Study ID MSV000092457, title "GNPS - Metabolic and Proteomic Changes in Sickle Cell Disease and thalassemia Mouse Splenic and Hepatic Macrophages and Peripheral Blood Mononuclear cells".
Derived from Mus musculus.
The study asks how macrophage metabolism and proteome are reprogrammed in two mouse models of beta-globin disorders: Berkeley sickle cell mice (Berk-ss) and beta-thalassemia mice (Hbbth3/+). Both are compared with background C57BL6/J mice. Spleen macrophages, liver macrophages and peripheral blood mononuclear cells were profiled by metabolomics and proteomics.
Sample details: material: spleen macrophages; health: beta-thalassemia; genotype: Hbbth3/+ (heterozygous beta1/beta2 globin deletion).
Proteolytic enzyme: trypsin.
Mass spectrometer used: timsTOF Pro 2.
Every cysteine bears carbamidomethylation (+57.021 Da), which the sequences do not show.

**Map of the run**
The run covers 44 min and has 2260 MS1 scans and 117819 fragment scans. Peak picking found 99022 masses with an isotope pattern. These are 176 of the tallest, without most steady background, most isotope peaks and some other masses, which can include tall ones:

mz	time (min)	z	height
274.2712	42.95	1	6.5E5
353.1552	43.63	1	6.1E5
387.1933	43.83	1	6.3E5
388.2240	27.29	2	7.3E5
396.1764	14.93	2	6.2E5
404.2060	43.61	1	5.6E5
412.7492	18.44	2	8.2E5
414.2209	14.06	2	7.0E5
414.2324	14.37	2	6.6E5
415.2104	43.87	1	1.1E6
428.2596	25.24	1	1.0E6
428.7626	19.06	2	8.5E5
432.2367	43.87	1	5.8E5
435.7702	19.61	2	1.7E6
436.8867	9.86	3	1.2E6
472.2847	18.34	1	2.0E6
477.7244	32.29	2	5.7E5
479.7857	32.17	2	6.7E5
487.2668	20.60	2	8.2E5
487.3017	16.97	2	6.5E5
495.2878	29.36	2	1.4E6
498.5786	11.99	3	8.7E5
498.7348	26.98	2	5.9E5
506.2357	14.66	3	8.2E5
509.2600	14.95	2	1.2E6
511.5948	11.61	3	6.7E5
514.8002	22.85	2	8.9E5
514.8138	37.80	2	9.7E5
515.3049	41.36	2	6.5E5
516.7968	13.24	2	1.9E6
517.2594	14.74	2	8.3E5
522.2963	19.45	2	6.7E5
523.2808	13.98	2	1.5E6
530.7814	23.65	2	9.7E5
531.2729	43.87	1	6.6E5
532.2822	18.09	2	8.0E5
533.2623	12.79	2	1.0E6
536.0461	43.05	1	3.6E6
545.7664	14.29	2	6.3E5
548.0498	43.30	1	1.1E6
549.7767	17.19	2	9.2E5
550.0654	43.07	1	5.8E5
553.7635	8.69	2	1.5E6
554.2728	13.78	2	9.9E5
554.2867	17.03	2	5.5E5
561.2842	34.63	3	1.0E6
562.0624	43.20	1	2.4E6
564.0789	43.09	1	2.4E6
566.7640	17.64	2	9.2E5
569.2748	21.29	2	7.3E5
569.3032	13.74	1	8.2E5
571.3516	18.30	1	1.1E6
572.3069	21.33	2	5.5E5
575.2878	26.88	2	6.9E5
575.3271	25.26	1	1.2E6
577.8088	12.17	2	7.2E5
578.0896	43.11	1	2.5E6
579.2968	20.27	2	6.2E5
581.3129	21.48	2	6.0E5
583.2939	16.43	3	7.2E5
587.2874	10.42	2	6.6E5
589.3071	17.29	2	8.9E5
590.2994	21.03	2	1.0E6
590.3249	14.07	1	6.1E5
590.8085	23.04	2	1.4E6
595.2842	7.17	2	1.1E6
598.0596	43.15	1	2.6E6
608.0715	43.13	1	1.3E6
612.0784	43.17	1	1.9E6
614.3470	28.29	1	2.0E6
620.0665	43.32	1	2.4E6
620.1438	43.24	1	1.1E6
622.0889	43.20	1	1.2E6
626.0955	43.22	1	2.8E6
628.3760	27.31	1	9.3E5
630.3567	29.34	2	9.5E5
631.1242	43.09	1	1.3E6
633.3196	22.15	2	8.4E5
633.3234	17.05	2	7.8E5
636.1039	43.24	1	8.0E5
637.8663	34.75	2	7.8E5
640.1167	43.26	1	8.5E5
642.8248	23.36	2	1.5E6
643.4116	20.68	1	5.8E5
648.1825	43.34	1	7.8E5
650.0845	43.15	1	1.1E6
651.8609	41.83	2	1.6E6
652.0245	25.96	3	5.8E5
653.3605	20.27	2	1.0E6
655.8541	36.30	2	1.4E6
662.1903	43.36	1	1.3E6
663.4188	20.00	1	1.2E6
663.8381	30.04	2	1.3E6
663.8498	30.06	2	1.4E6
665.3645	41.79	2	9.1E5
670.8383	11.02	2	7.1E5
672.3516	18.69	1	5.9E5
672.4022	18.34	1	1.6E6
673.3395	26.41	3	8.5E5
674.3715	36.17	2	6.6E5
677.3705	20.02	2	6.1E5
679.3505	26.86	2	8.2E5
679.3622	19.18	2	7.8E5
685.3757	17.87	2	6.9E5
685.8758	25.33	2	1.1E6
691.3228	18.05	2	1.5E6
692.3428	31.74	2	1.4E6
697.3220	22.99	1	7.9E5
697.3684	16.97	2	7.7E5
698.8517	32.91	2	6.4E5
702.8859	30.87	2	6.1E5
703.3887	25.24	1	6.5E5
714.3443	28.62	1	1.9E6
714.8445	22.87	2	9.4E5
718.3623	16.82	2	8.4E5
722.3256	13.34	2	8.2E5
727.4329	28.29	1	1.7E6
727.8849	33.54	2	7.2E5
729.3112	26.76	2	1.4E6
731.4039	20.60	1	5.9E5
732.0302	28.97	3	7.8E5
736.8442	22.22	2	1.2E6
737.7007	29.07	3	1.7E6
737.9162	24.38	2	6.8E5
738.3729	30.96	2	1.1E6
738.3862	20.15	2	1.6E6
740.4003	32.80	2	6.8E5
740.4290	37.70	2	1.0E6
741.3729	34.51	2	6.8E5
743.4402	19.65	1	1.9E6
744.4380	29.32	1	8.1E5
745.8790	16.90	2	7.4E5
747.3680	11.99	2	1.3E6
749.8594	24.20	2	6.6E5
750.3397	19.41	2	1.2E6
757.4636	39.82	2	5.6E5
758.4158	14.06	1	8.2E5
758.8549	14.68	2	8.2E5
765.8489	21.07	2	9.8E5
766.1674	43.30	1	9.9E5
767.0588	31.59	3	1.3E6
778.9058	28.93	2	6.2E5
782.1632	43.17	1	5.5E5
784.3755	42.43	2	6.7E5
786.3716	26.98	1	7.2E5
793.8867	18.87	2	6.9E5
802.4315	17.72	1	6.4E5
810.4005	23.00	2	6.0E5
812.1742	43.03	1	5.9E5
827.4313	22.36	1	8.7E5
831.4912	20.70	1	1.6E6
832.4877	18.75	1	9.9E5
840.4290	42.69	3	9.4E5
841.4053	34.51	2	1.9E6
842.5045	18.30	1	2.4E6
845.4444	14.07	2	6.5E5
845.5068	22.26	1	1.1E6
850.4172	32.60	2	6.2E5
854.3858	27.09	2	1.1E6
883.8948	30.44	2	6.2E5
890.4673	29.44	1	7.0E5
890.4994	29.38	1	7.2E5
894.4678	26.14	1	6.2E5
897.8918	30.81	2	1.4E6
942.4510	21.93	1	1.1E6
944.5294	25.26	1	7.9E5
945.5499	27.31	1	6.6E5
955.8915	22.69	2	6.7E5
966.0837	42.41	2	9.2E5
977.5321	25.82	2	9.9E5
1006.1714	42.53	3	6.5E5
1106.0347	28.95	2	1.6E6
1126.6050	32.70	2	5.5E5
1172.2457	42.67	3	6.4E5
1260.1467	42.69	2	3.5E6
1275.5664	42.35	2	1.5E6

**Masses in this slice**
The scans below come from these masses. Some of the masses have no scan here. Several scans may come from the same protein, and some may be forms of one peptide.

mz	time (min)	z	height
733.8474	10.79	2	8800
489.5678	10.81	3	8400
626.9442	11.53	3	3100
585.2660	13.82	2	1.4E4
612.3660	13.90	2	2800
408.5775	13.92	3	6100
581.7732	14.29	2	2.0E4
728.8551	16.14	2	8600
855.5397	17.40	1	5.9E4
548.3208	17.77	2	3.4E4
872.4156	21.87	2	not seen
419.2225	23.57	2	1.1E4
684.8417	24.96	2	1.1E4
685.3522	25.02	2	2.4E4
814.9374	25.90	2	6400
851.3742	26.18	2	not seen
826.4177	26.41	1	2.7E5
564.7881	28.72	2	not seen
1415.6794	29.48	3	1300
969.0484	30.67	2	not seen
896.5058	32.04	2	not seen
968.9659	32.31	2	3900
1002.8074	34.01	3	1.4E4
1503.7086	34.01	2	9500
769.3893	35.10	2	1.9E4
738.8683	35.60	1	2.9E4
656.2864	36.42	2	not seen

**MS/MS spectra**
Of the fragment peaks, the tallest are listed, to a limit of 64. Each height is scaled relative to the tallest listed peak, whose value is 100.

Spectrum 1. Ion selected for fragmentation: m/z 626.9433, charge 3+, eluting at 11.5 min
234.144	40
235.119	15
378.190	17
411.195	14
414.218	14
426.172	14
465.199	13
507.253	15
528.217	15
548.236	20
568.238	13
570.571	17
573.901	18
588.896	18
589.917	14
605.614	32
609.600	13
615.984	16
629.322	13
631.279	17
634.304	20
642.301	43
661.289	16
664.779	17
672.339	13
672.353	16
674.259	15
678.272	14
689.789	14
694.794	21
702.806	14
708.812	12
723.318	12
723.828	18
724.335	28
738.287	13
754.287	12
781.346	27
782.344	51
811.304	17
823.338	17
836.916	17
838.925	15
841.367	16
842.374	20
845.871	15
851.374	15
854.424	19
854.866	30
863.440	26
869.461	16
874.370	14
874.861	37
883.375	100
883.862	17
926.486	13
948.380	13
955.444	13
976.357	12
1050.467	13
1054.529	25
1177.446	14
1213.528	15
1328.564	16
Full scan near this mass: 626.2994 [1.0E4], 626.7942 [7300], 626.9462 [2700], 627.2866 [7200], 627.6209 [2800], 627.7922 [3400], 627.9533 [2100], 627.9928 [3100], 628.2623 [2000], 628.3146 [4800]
Proposed peptide: LGM(ox)DYDGRPHSGLDDSK [very high, 99%]
Source protein: 3'-5' exoribonuclease 1 (Eri1, Q7TMF2)
Ions assigned:
ion	m/z
y16^2	883.375
y12^2	642.301
y2	234.144
y16-NH3^2	874.861
precursor-CH4SO^3	605.614
y15^2	854.866
y13^2 iso1	724.335
y14^2	781.346
y6	634.304
y13^2	723.828
y8-NH3	841.367
y16-CH4SO^2	851.374
y16-H2O^2	874.370
y9	955.444

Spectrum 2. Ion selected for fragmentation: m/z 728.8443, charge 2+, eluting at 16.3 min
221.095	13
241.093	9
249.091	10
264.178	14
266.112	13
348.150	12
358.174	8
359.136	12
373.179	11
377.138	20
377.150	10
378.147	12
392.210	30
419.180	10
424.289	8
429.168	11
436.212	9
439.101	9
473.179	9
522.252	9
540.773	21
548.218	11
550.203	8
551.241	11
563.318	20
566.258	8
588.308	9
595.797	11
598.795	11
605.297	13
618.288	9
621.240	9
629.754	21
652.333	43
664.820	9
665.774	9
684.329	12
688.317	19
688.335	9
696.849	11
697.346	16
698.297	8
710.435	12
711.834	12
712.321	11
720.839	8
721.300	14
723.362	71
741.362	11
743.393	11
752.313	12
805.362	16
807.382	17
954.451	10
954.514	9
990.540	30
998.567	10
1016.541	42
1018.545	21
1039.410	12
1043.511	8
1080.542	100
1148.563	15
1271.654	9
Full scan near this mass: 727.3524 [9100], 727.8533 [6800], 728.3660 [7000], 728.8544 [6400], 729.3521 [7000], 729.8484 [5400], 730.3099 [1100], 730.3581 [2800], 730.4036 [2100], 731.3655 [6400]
Proposed peptide: M(ox)TQPM(ox)IAPYSASK [very high, 99%]
Source protein: 11-beta-hydroxysteroid dehydrogenase 1 (Hsd11b1, P50172)
Ions assigned:
ion	m/z
y10	1080.542
y7	723.362
y6	652.333
y10-CH4SO	1016.541
y4	392.210
y10^2	540.773
precursor-CH4SO^2 iso1	697.346
b7	805.362
a2	221.095
b3-H2O	359.136
b7-CH4SO	741.362
y11-H2O^2	595.797
precursor-CH4SO^2	696.849
b3	377.150
b2	249.091
b5	621.240

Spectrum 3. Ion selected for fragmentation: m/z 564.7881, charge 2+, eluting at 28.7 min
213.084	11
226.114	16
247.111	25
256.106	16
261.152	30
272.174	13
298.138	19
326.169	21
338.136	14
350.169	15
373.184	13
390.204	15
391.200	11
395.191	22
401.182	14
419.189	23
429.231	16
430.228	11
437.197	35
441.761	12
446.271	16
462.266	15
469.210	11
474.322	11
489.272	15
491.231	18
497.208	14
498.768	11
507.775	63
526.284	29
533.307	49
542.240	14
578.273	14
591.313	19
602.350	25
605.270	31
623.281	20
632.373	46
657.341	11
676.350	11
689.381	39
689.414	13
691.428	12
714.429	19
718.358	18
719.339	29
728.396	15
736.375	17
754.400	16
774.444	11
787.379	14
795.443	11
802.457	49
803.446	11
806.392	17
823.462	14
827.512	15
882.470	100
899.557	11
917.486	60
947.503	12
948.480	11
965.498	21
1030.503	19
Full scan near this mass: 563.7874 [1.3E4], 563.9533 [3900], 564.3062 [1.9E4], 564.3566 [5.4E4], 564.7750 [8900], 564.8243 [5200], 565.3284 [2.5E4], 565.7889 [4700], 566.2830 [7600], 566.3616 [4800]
Proposed peptide: VM(ox)SYVSWIK [very high, 99%]
Source protein: Mast cell protease-11 (Prss34, Q80UR4)
Ions assigned:
ion	m/z
y7	882.470
y4	533.307
y5	632.373
b2	247.111
y3	446.271
internal SYV	350.169
b4	497.208
b5-H2O	578.273
internal VSW	373.184
a4	469.210
y6	795.443

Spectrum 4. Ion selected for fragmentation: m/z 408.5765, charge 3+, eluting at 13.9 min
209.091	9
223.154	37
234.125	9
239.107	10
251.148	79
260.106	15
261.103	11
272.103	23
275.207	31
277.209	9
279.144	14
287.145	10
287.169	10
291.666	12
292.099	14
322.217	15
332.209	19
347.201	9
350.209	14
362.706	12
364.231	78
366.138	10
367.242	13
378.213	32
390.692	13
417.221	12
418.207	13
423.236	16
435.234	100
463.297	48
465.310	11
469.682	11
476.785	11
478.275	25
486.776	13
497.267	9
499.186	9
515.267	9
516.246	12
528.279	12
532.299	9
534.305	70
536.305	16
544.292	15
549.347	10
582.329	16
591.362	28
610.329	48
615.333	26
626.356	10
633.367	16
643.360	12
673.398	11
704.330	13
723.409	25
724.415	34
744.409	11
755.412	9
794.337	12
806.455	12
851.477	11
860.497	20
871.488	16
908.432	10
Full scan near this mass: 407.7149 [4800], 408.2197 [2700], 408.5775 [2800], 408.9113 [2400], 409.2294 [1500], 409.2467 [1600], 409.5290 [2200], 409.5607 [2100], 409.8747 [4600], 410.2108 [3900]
Proposed peptide: LHIVQVVCKK [very high, 99%]
Source protein: Chloride intracellular channel protein 1 (Clic1, Q9Z1Q5)
Ions assigned:
ion	m/z
y3	435.234
b2	251.148
b3	364.231
y4	534.305
b4	463.297
a2	223.154
y2	275.207
b5	591.362
internal HIVQ	478.275
y7	860.497
y5	633.367
internal VC	260.106
y3-NH3	418.207
y3-H2O	417.221
b6-NH3	673.398
y6-NH3	744.409

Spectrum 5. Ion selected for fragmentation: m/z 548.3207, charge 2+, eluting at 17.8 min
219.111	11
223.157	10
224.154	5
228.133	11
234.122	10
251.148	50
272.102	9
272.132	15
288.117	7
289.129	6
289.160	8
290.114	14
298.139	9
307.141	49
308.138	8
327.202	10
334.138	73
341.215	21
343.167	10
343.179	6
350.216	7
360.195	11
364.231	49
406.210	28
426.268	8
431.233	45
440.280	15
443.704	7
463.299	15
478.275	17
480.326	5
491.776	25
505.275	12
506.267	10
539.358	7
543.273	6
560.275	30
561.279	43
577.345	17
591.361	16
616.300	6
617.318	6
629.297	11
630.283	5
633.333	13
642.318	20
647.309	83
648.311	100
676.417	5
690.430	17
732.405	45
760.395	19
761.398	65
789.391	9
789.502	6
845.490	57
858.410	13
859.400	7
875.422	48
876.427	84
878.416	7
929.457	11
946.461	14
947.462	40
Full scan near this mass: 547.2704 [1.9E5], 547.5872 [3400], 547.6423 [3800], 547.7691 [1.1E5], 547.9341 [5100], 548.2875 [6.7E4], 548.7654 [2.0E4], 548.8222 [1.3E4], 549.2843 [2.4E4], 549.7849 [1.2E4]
Compared with scan 4, this peptide measures about 128.08 Da lighter. Recurring here: that scan's b2, b3, b4 and b5. Shifted by that mass: scan 4's y5 to 505.275 (y4 here), y7 to 732.405 (y6 here).
Proposed peptide: LHIVQVVCK [very high, 99%]
Source protein: Chloride intracellular channel protein 1 (Clic1, Q9Z1Q5)
Ions assigned:
ion	m/z
y7	845.490
b2	251.148
y2	307.141
b3	364.231
y6	732.405
y3	406.210
y8^2	491.776
internal IVQ	341.215
b6	690.430
internal HIVQ	478.275
b5	591.361
b4	463.299
y2-NH3	290.114
y5	633.333
y4	505.275
a2	223.157
internal VQV	327.202
internal VQVV	426.268
internal HIV	350.216
y5-NH3	616.300
b7	789.502
y2-H2O	289.129
Likely also present: FADLSEAANR/2 at m/z 547.26, with b2 219.111, y2 289.160, b3 334.138, y3 360.195, y4 431.233, y5 560.275, y6 647.309, y7 760.395, y8 875.422

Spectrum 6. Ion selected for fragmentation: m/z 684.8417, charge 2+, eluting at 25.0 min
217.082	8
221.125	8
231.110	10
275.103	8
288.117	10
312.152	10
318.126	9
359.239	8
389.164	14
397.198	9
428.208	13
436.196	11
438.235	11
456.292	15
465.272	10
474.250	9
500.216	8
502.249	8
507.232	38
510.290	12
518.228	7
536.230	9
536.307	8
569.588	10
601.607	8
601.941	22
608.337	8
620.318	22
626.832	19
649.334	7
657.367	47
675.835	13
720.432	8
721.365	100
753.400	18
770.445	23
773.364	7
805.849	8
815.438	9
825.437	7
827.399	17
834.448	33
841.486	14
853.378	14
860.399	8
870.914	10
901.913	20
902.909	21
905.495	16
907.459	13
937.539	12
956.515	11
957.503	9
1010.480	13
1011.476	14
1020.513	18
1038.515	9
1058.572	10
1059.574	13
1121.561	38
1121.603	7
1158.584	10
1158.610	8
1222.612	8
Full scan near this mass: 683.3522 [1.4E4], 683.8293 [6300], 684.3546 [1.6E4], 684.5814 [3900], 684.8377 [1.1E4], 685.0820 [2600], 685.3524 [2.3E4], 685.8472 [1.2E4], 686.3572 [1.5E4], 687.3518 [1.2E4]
Proposed peptide: FTTNAITLAM(ox)NR [very high, 99%]
Source protein: Proteasome subunit beta type-9 (Psmb9, P28076)
Ions assigned:
ion	m/z
y6	721.365
y6-CH4SO	657.367
y4	507.232
y7	834.448
y7-CH4SO	770.445
y5	620.318
y8-CH4SO	841.486
y3	436.196
b2-H2O	231.110
a2	221.125
b5-NH3	518.228

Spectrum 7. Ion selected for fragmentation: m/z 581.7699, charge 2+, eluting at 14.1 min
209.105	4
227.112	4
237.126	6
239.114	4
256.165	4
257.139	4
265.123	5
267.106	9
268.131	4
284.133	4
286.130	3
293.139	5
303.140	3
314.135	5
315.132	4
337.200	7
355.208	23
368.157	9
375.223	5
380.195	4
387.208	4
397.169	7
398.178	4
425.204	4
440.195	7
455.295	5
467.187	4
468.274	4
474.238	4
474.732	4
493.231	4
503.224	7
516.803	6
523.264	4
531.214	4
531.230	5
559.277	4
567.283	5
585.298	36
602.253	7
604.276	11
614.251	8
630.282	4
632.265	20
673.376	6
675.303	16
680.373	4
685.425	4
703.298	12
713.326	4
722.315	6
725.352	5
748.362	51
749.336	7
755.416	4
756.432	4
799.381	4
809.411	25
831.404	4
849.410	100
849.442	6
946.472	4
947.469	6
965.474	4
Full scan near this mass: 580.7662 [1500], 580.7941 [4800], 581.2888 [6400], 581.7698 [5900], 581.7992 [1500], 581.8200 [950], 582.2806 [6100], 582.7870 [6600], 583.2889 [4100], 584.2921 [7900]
Proposed peptide: not identified

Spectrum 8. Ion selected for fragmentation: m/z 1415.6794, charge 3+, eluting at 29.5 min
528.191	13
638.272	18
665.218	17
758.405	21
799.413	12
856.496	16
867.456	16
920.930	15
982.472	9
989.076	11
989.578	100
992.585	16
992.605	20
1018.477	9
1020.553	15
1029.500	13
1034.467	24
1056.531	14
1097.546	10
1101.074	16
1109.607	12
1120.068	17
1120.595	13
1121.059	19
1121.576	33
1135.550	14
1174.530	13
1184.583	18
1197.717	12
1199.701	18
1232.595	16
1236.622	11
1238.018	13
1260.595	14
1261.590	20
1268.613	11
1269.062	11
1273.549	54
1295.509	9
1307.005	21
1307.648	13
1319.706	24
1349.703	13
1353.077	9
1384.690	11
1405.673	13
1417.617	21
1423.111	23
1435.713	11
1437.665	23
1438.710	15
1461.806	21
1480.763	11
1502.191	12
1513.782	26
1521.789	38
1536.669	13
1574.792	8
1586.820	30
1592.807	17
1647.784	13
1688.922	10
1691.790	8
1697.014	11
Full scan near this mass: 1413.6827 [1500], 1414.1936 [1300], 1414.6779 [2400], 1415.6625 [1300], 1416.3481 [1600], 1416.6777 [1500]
Proposed peptide: unidentified

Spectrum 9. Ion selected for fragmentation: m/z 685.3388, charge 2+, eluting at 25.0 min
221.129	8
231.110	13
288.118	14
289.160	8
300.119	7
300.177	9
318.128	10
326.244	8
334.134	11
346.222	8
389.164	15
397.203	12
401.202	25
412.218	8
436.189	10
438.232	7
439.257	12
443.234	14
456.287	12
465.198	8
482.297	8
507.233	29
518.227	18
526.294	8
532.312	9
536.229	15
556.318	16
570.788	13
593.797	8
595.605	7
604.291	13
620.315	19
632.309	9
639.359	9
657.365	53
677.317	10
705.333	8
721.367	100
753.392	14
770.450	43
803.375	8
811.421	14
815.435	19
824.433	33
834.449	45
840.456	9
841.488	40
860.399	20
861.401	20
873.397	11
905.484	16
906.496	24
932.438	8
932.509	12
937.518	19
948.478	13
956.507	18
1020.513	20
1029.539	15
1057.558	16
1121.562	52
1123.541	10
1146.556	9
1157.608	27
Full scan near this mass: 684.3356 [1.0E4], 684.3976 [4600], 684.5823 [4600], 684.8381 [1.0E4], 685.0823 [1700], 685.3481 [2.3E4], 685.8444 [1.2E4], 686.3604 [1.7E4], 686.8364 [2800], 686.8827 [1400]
Proposed peptide: FTTDAITLAM(ox)NR [very high, 99%]
Source protein: Proteasome subunit beta type-9 (Psmb9, P28076) (or a close relative)
Ions assigned:
ion	m/z
y6	721.367
y6-CH4SO	657.365
y10	1121.562
y7	834.449
y7-CH4SO	770.450
y8-CH4SO	841.488
y4	507.233
internal TDAI	401.202
y9	1020.513
y5	620.315
y9-CH4SO	956.507
b5-H2O	518.227
y10-CH4SO	1057.558
y8	905.484
y5-CH4SO	556.318
b5	536.229
internal TTDA	389.164
y4-CH4SO	443.234
internal TDA	288.118
b2-H2O	231.110
y3	436.189
internal TTD	318.128
a2	221.129
b4	465.198
y2	289.160
internal TTD-H2O	300.119

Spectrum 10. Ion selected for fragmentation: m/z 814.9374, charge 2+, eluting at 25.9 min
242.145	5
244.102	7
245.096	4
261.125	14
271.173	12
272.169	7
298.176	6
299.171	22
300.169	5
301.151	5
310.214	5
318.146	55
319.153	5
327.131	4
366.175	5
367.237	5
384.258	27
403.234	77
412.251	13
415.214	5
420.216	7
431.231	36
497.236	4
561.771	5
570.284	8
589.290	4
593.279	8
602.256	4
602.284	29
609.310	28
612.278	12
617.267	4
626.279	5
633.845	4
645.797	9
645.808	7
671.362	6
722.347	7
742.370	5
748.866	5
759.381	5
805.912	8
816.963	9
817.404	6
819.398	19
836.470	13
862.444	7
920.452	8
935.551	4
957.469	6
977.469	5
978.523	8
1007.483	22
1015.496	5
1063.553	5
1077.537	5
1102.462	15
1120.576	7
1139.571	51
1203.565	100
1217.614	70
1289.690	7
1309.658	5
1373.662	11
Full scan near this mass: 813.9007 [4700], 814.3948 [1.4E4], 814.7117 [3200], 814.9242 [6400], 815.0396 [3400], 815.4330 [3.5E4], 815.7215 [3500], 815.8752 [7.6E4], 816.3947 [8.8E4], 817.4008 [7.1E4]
Proposed peptide: LGAGLPISTPCTTVNK [high, 90%]
Source protein: Acetyl-CoA acetyltransferase, mitochondrial (Acat1, Q8QZT1)
Ions assigned:
ion	m/z
y11	1217.614
y11^2	609.310
a5	384.258
b4	299.171
y9	1007.483
y7	819.398
b5	412.251
a4	271.173
y8	920.452
y6	722.347
y10	1120.576
internal PIS	298.176

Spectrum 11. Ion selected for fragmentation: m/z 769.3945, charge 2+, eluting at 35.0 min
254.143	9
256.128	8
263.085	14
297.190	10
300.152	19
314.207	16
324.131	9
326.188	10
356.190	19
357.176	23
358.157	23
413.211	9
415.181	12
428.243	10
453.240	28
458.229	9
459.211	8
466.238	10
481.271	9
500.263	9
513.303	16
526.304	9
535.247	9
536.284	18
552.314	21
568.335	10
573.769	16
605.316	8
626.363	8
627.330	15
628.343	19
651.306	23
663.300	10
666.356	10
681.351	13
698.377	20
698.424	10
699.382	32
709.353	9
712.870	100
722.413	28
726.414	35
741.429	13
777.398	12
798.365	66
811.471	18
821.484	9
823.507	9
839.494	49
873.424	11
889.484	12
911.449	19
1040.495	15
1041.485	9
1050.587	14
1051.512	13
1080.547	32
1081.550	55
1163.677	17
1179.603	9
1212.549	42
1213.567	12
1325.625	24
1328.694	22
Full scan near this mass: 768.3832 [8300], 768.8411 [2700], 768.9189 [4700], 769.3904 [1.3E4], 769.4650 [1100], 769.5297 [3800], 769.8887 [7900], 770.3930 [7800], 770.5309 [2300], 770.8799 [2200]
Proposed peptide: VILGDELPKFYDE [very high, 99%]
Source protein: Proteasome subunit beta type-9 (Psmb9, P28076)
Ions assigned:
ion	m/z
y6	798.365
y10	1212.549
b7-H2O	722.413
y11	1325.625
y7	911.449
b6	627.330
y8	1040.495
y2	263.085

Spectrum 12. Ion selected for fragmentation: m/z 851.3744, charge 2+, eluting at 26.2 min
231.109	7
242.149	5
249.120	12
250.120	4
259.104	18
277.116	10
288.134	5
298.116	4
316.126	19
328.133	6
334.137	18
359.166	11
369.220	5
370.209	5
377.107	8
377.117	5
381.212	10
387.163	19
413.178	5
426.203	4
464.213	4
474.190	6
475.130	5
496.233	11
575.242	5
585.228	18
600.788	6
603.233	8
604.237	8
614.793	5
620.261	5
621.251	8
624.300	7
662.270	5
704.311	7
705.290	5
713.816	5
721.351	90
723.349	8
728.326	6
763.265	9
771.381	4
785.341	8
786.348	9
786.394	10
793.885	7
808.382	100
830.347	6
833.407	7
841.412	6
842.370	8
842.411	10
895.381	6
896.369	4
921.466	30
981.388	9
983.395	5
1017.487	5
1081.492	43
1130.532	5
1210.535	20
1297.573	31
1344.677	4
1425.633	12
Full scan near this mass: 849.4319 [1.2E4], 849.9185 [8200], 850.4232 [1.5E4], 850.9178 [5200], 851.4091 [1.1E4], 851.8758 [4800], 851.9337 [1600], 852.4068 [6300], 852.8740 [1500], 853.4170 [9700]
Proposed peptide: EFGASECISPQDFSK [very high, 99%]
Source protein: Alcohol dehydrogenase class-3 (Adh5, P28474)
Ions assigned:
ion	m/z
y7	808.382
y6	721.351
y9	1081.492
y11	1297.573
y8	921.466
y10	1210.535
b3-H2O	316.126
b4-H2O	387.163
b3	334.137
b2-H2O	259.104
a2	249.120
y13	1425.633
y4	496.233
y3	381.212
b2	277.116
b7-H2O	763.265
b9	981.388
b6	621.251
b6-H2O	603.233
precursor-H2O^2	842.370
y5	624.300
y6-NH3	704.311
b5-H2O	474.190
internal PQDFS	575.242

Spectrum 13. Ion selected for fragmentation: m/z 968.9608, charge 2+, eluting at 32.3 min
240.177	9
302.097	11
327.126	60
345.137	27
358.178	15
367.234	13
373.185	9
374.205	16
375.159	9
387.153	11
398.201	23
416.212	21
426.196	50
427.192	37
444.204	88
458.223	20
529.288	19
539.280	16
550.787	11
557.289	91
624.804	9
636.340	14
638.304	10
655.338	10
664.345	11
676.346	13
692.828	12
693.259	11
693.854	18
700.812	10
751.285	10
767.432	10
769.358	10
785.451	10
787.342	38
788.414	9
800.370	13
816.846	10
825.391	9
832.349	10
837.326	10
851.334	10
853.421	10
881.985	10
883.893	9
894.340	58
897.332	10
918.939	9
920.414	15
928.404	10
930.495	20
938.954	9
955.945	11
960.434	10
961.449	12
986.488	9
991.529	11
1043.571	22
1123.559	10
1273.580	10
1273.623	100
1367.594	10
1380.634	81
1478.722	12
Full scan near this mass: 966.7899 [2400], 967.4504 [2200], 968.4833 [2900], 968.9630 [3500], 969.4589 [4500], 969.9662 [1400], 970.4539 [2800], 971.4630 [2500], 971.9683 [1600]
Proposed peptide: no peptide assigned

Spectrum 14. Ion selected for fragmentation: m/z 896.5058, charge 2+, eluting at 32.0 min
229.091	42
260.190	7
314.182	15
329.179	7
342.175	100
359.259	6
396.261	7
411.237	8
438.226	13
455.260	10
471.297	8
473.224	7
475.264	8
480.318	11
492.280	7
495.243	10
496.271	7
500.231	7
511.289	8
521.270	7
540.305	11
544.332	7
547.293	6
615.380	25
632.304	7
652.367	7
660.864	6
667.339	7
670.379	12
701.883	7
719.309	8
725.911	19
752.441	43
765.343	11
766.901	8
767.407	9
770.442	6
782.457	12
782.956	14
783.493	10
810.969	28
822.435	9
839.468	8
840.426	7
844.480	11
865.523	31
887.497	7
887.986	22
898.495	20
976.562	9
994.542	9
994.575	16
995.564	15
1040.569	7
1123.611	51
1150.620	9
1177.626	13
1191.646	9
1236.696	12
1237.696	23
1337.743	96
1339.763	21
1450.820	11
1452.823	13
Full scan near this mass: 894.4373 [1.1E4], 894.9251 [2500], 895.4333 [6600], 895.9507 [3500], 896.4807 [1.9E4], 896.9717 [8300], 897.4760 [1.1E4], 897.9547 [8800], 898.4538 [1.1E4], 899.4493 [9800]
Proposed peptide: NGGLITLEELHQQVLK [very high, 99%]
Source protein: Vacuolar-sorting protein SNF8 (Snf8, Q9CZ28)
Ions assigned:
ion	m/z
b4	342.175
y11	1337.743
y9	1123.611
y6	752.441
b3	229.091
y7	865.523
y14^2	810.969
y5	615.380
precursor-NH3^2	887.986
y12^2	725.911
y8	994.575
a4	314.182
y13^2 iso1	782.956
b11	1177.626
b5-NH3	438.226
y13^2	782.457
y10	1236.696
y12	1450.820
b5	455.260
y8-H2O	976.562
b14^2 iso1	767.407
y15^2	839.468
b14^2	766.901
precursor-H2O^2	887.497
internal TLEE	473.224
b7-NH3	652.367
b10	1040.569
y11-NH3^2	660.864
y3	359.259

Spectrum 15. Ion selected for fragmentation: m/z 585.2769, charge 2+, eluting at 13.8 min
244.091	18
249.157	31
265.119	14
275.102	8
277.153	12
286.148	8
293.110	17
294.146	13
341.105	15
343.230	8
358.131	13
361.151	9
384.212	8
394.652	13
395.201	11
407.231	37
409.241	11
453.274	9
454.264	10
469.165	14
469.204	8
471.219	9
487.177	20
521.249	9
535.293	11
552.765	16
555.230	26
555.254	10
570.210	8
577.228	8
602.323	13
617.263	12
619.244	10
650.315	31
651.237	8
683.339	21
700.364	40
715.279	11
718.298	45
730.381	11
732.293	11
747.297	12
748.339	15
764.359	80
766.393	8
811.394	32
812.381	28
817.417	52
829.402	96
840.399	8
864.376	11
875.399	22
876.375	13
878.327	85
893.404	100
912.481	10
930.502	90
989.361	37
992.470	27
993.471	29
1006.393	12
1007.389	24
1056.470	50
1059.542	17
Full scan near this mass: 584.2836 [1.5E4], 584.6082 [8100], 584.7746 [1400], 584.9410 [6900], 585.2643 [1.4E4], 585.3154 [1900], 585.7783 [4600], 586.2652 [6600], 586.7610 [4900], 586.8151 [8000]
Proposed peptide: LYENDQLM(ox)K [very high, 99%]
Source protein: Mast cell protease-11 (Prss34, Q80UR4)
Ions assigned:
ion	m/z
y7	893.404
y7-CH4SO	829.402
y6	764.359
y8	1056.470
y6-CH4SO	700.364
y3	407.231
a2	249.157
y5	650.315
y8-CH4SO iso1	993.471
y8-CH4SO	992.470
y7-H2O	875.399
internal ENDQ	487.177
y2	294.146
y7-NH3	876.375
b2	277.153
b5-H2O	617.263
y4	535.293
internal NDQL	471.219
y3-CH4SO	343.230

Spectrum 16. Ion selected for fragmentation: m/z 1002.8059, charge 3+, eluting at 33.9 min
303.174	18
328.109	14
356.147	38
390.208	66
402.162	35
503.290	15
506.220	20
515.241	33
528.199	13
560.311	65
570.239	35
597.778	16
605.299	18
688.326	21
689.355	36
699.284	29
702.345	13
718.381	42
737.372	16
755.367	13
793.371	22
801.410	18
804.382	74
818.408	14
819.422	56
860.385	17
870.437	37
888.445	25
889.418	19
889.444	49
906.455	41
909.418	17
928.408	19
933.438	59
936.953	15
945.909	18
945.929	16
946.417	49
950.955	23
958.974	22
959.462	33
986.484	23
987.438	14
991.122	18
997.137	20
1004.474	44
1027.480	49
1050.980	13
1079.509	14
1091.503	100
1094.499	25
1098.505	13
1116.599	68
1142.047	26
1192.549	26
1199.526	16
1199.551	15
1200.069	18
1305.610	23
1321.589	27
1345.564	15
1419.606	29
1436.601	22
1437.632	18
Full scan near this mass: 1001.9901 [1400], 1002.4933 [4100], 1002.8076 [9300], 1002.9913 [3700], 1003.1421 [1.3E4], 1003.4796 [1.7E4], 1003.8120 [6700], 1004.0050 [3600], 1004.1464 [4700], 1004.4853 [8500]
Proposed peptide: VLDNYLTSPLPEEVDETSAEDEGISQR [very high, 99%]
Source protein: Chloride intracellular channel protein 1 (Clic1, Q9Z1Q5)
Ions assigned:
ion	m/z
y10	1091.503
y7	804.382
b10	1116.599
y3	390.208
y5	560.311
y8	933.438
b7	819.422
y9	1004.474
b6	718.381
b8	906.455
internal PEE	356.147
y6	689.355
internal PEEVD	570.239
y13-NH3	1419.606
internal PEEVDE	699.284
y12	1321.589
y11	1192.549
y20^2	1094.499
b8-H2O	888.445
b9-NH3	986.484
y13	1436.601
internal LDNY	506.220
precursor-NH3^3	997.137
b8-NH3	889.418
y2	303.174
b5	605.299
b7-H2O	801.410
y17^2	945.909
y4	503.290
y9-NH3	987.438
y19^2	1050.980

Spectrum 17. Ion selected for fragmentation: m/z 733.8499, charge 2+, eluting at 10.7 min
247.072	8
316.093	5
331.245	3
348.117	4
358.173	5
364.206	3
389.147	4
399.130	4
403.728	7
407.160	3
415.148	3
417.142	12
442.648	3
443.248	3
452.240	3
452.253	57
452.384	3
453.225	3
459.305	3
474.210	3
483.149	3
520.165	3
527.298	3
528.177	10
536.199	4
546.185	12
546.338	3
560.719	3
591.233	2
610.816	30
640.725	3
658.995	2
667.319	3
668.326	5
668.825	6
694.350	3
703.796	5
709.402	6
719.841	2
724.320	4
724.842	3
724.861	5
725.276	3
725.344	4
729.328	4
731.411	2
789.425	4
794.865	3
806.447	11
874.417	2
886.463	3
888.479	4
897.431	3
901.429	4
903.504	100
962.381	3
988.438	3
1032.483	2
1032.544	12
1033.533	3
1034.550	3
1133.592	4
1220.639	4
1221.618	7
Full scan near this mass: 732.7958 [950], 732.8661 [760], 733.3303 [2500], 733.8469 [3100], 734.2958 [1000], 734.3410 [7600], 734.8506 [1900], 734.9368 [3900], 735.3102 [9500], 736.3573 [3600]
Proposed peptide: M(ox)ADTETDQGLNKK [high, 85%]; alternatively something else [very low, 15%]
Source protein: Wee1-like protein kinase 2 (Wee2, Q66JT0)
Ions assigned:
ion	m/z
y8	903.504
y8^2	452.253
y9	1032.544
b4-H2O	417.142
b5-H2O	546.185
b3-H2O	316.093
y10	1133.592
precursor-NH3^2	725.344
precursor-H2O^2	724.842
y8-H2O^2	443.248
y8-NH3	886.463

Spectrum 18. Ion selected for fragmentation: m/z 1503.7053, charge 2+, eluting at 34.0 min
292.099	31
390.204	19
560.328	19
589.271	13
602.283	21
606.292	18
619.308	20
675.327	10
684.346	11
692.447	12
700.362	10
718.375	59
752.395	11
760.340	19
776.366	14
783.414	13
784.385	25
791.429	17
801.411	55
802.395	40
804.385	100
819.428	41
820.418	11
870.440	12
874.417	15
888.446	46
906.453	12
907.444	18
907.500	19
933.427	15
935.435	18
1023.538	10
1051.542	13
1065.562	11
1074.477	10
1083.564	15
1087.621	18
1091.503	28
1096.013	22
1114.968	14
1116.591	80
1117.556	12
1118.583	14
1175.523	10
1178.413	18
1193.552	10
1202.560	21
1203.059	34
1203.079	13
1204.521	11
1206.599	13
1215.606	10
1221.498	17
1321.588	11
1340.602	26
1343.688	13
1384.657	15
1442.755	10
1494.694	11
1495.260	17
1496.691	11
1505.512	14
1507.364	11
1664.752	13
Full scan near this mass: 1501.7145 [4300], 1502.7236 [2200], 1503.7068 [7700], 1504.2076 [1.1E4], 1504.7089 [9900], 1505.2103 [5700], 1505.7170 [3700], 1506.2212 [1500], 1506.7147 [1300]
The same neutral mass as scan 16, in a different charge state and at about the same time. The peaks in common include that scan's b7, b8, b10, y3, y7, y8, y10 and y12.
Proposed peptide: VLDNYLTSPLPEEVDETSAEDEGISQR [high, 90%]
Source protein: Chloride intracellular channel protein 1 (Clic1, Q9Z1Q5)
Ions assigned:
ion	m/z
y7	804.385
b10	1116.591
b6	718.375
b7-H2O	801.411
b8-H2O	888.446
b7	819.428
b7-NH3	802.395
y10	1091.503
y3	390.204
a7	791.429
y8	933.427
y15	1664.752
b8	906.453
precursor-H2O^2	1494.694
y12	1321.588
b6-H2O	700.362
y10-NH3	1074.477
y11-NH3	1175.523

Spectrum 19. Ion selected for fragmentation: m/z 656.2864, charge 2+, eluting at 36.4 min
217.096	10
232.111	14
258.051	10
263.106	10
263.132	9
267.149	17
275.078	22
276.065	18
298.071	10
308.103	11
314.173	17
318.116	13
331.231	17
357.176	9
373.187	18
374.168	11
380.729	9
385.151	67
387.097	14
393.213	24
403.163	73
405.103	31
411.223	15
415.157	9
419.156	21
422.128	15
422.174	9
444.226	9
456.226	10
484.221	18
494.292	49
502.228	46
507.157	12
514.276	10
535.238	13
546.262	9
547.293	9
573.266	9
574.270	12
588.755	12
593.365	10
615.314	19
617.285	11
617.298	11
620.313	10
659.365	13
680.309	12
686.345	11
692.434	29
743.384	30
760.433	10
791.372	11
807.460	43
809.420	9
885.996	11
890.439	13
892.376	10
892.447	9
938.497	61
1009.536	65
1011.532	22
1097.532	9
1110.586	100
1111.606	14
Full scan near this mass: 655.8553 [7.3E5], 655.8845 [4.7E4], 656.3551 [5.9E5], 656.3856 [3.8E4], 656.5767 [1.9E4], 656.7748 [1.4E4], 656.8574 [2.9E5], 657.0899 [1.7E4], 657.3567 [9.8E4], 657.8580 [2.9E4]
Proposed peptide: no confident match
A peptide near this m/z would explain some peaks: TVTAMDVVYALK/2 at m/z 655.84, with y3 331.231, y5 593.365, y6 692.434, y7 807.460, y8 938.497, y9 1009.536, y10 1110.586

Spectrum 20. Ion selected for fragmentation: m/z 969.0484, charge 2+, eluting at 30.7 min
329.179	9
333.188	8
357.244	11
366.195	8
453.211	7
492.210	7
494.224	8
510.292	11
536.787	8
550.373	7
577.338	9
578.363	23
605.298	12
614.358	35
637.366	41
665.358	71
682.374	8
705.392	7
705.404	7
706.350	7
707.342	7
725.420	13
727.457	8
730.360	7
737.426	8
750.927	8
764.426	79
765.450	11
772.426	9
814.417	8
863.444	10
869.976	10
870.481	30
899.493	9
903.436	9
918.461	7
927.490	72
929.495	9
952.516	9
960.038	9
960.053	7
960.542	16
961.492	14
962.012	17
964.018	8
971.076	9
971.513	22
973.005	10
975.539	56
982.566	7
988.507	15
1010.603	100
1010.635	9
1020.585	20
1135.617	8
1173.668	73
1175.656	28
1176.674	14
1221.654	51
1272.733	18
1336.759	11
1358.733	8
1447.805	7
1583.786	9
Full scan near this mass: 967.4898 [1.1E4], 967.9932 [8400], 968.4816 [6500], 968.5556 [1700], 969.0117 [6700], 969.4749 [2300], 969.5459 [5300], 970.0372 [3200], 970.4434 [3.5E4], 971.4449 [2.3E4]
Proposed peptide: VVLSEHVYPVSLPAASLR [high, 90%]
Source protein: Mast cell protease-11 (Prss34, Q80UR4)
Ions assigned:
ion	m/z
y10	1010.603
b7	764.426
y11	1173.668
b8	927.490
b6	665.358
a6	637.366
y6	614.358
y12	1272.733
precursor-NH3^2	960.542
b5-H2O	510.292
y16^2	869.976
a8	899.493
precursor-H2O^2	960.038
y7	727.457
internal SEHV	453.211
y13^2	705.404

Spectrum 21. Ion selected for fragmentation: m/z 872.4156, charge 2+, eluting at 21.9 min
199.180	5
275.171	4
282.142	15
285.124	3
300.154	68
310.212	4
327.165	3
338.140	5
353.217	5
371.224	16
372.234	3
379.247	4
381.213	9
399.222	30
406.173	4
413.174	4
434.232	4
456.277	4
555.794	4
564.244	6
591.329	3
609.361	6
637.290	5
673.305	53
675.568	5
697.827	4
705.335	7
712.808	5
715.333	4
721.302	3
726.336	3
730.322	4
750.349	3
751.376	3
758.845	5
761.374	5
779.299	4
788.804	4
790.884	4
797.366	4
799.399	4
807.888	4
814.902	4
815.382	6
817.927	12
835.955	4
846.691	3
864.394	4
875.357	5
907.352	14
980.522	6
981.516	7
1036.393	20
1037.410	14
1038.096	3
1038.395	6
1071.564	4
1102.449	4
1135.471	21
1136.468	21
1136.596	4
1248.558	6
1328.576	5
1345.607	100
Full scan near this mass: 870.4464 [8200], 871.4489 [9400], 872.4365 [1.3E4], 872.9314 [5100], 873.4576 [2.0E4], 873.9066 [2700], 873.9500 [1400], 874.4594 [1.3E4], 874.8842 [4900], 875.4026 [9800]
Proposed peptide: EVAVPIVENNDCEQK [very high, 99%]
Source protein: Mast cell protease-11 (Prss34, Q80UR4)
Ions assigned:
ion	m/z
y11	1345.607
b3	300.154
y11^2	673.305
b4	399.222
y9 iso1	1136.468
y9	1135.471
y8	1036.393
b3-H2O	282.142
y7	907.352
b4-H2O	381.213
b6	609.361
y4	564.244
y10	1248.558
y11-NH3	1328.576
internal VPI	310.212
y14^2	807.888
y2	275.171

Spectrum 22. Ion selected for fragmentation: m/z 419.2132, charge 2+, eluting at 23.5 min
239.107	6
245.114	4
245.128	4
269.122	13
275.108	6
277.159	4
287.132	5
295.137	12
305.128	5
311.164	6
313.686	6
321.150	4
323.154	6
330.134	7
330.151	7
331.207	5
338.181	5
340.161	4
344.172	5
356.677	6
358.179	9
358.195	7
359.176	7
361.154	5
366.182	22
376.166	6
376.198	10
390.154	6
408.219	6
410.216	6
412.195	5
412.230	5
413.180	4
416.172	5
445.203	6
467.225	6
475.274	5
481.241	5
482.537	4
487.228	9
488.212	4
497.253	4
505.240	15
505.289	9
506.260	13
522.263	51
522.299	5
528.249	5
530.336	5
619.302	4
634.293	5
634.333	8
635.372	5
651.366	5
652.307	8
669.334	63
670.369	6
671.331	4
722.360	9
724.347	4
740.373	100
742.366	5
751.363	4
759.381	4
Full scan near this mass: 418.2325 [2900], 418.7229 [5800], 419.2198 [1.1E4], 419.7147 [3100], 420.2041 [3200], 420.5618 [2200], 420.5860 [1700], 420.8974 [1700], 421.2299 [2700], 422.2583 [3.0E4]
Proposed peptide: no confident match

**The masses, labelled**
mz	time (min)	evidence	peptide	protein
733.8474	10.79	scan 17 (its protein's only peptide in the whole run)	M(ox)ADTETDQGLNKK	Wee2 (rests on one peptide)
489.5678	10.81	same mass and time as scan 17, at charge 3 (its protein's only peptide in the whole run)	M(ox)ADTETDQGLNKK	Wee2 (rests on one peptide)
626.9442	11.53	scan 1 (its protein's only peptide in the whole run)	LGM(ox)DYDGRPHSGLDDSK	Eri1 (rests on one peptide)
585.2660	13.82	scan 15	LYENDQLM(ox)K	Prss34
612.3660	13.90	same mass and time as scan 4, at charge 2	LHIVQVVCKK	Clic1
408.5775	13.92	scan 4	LHIVQVVCKK	Clic1
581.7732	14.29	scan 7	unknown	-
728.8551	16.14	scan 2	M(ox)TQPM(ox)IAPYSASK	Hsd11b1
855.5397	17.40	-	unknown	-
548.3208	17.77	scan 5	LHIVQVVCK	Clic1
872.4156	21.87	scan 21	EVAVPIVENNDCEQK	Prss34
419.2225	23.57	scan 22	unknown	-
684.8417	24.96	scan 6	FTTNAITLAM(ox)NR	Psmb9
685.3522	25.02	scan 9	FTTDAITLAM(ox)NR	Psmb9 (or a close relative)
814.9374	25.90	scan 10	LGAGLPISTPCTTVNK	Acat1
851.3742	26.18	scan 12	EFGASECISPQDFSK	Adh5
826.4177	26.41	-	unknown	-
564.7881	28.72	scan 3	VM(ox)SYVSWIK	Prss34
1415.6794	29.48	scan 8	unknown	-
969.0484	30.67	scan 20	VVLSEHVYPVSLPAASLR	Prss34
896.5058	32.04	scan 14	NGGLITLEELHQQVLK	Snf8
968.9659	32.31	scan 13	unknown	-
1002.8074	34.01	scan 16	VLDNYLTSPLPEEVDETSAEDEGISQR	Clic1
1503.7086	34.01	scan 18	VLDNYLTSPLPEEVDETSAEDEGISQR	Clic1
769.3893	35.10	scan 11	VILGDELPKFYDE	Psmb9
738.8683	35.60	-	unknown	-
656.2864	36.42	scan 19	unknown	-

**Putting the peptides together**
- Scans 3, 15, 20 and 21: 4 peptides of Mast cell protease-11 (Prss34, Q80UR4). These scans cover residues 102-110, 141-158, 187-201 and 270-278 of its 318 residues.
- Scans 4, 5, 16 and 18: 3 peptides of Chloride intracellular channel protein 1 (Clic1, Q9Z1Q5). These scans cover residues 139-165 and 184-193 of its 241 residues.
- Scans 6, 9 and 11: 3 peptides of Proteasome subunit beta type-9 (Psmb9, P28076). These scans cover residues 174-185 and 207-219 of its 219 residues. 1 of the peptides could also come from a close relative.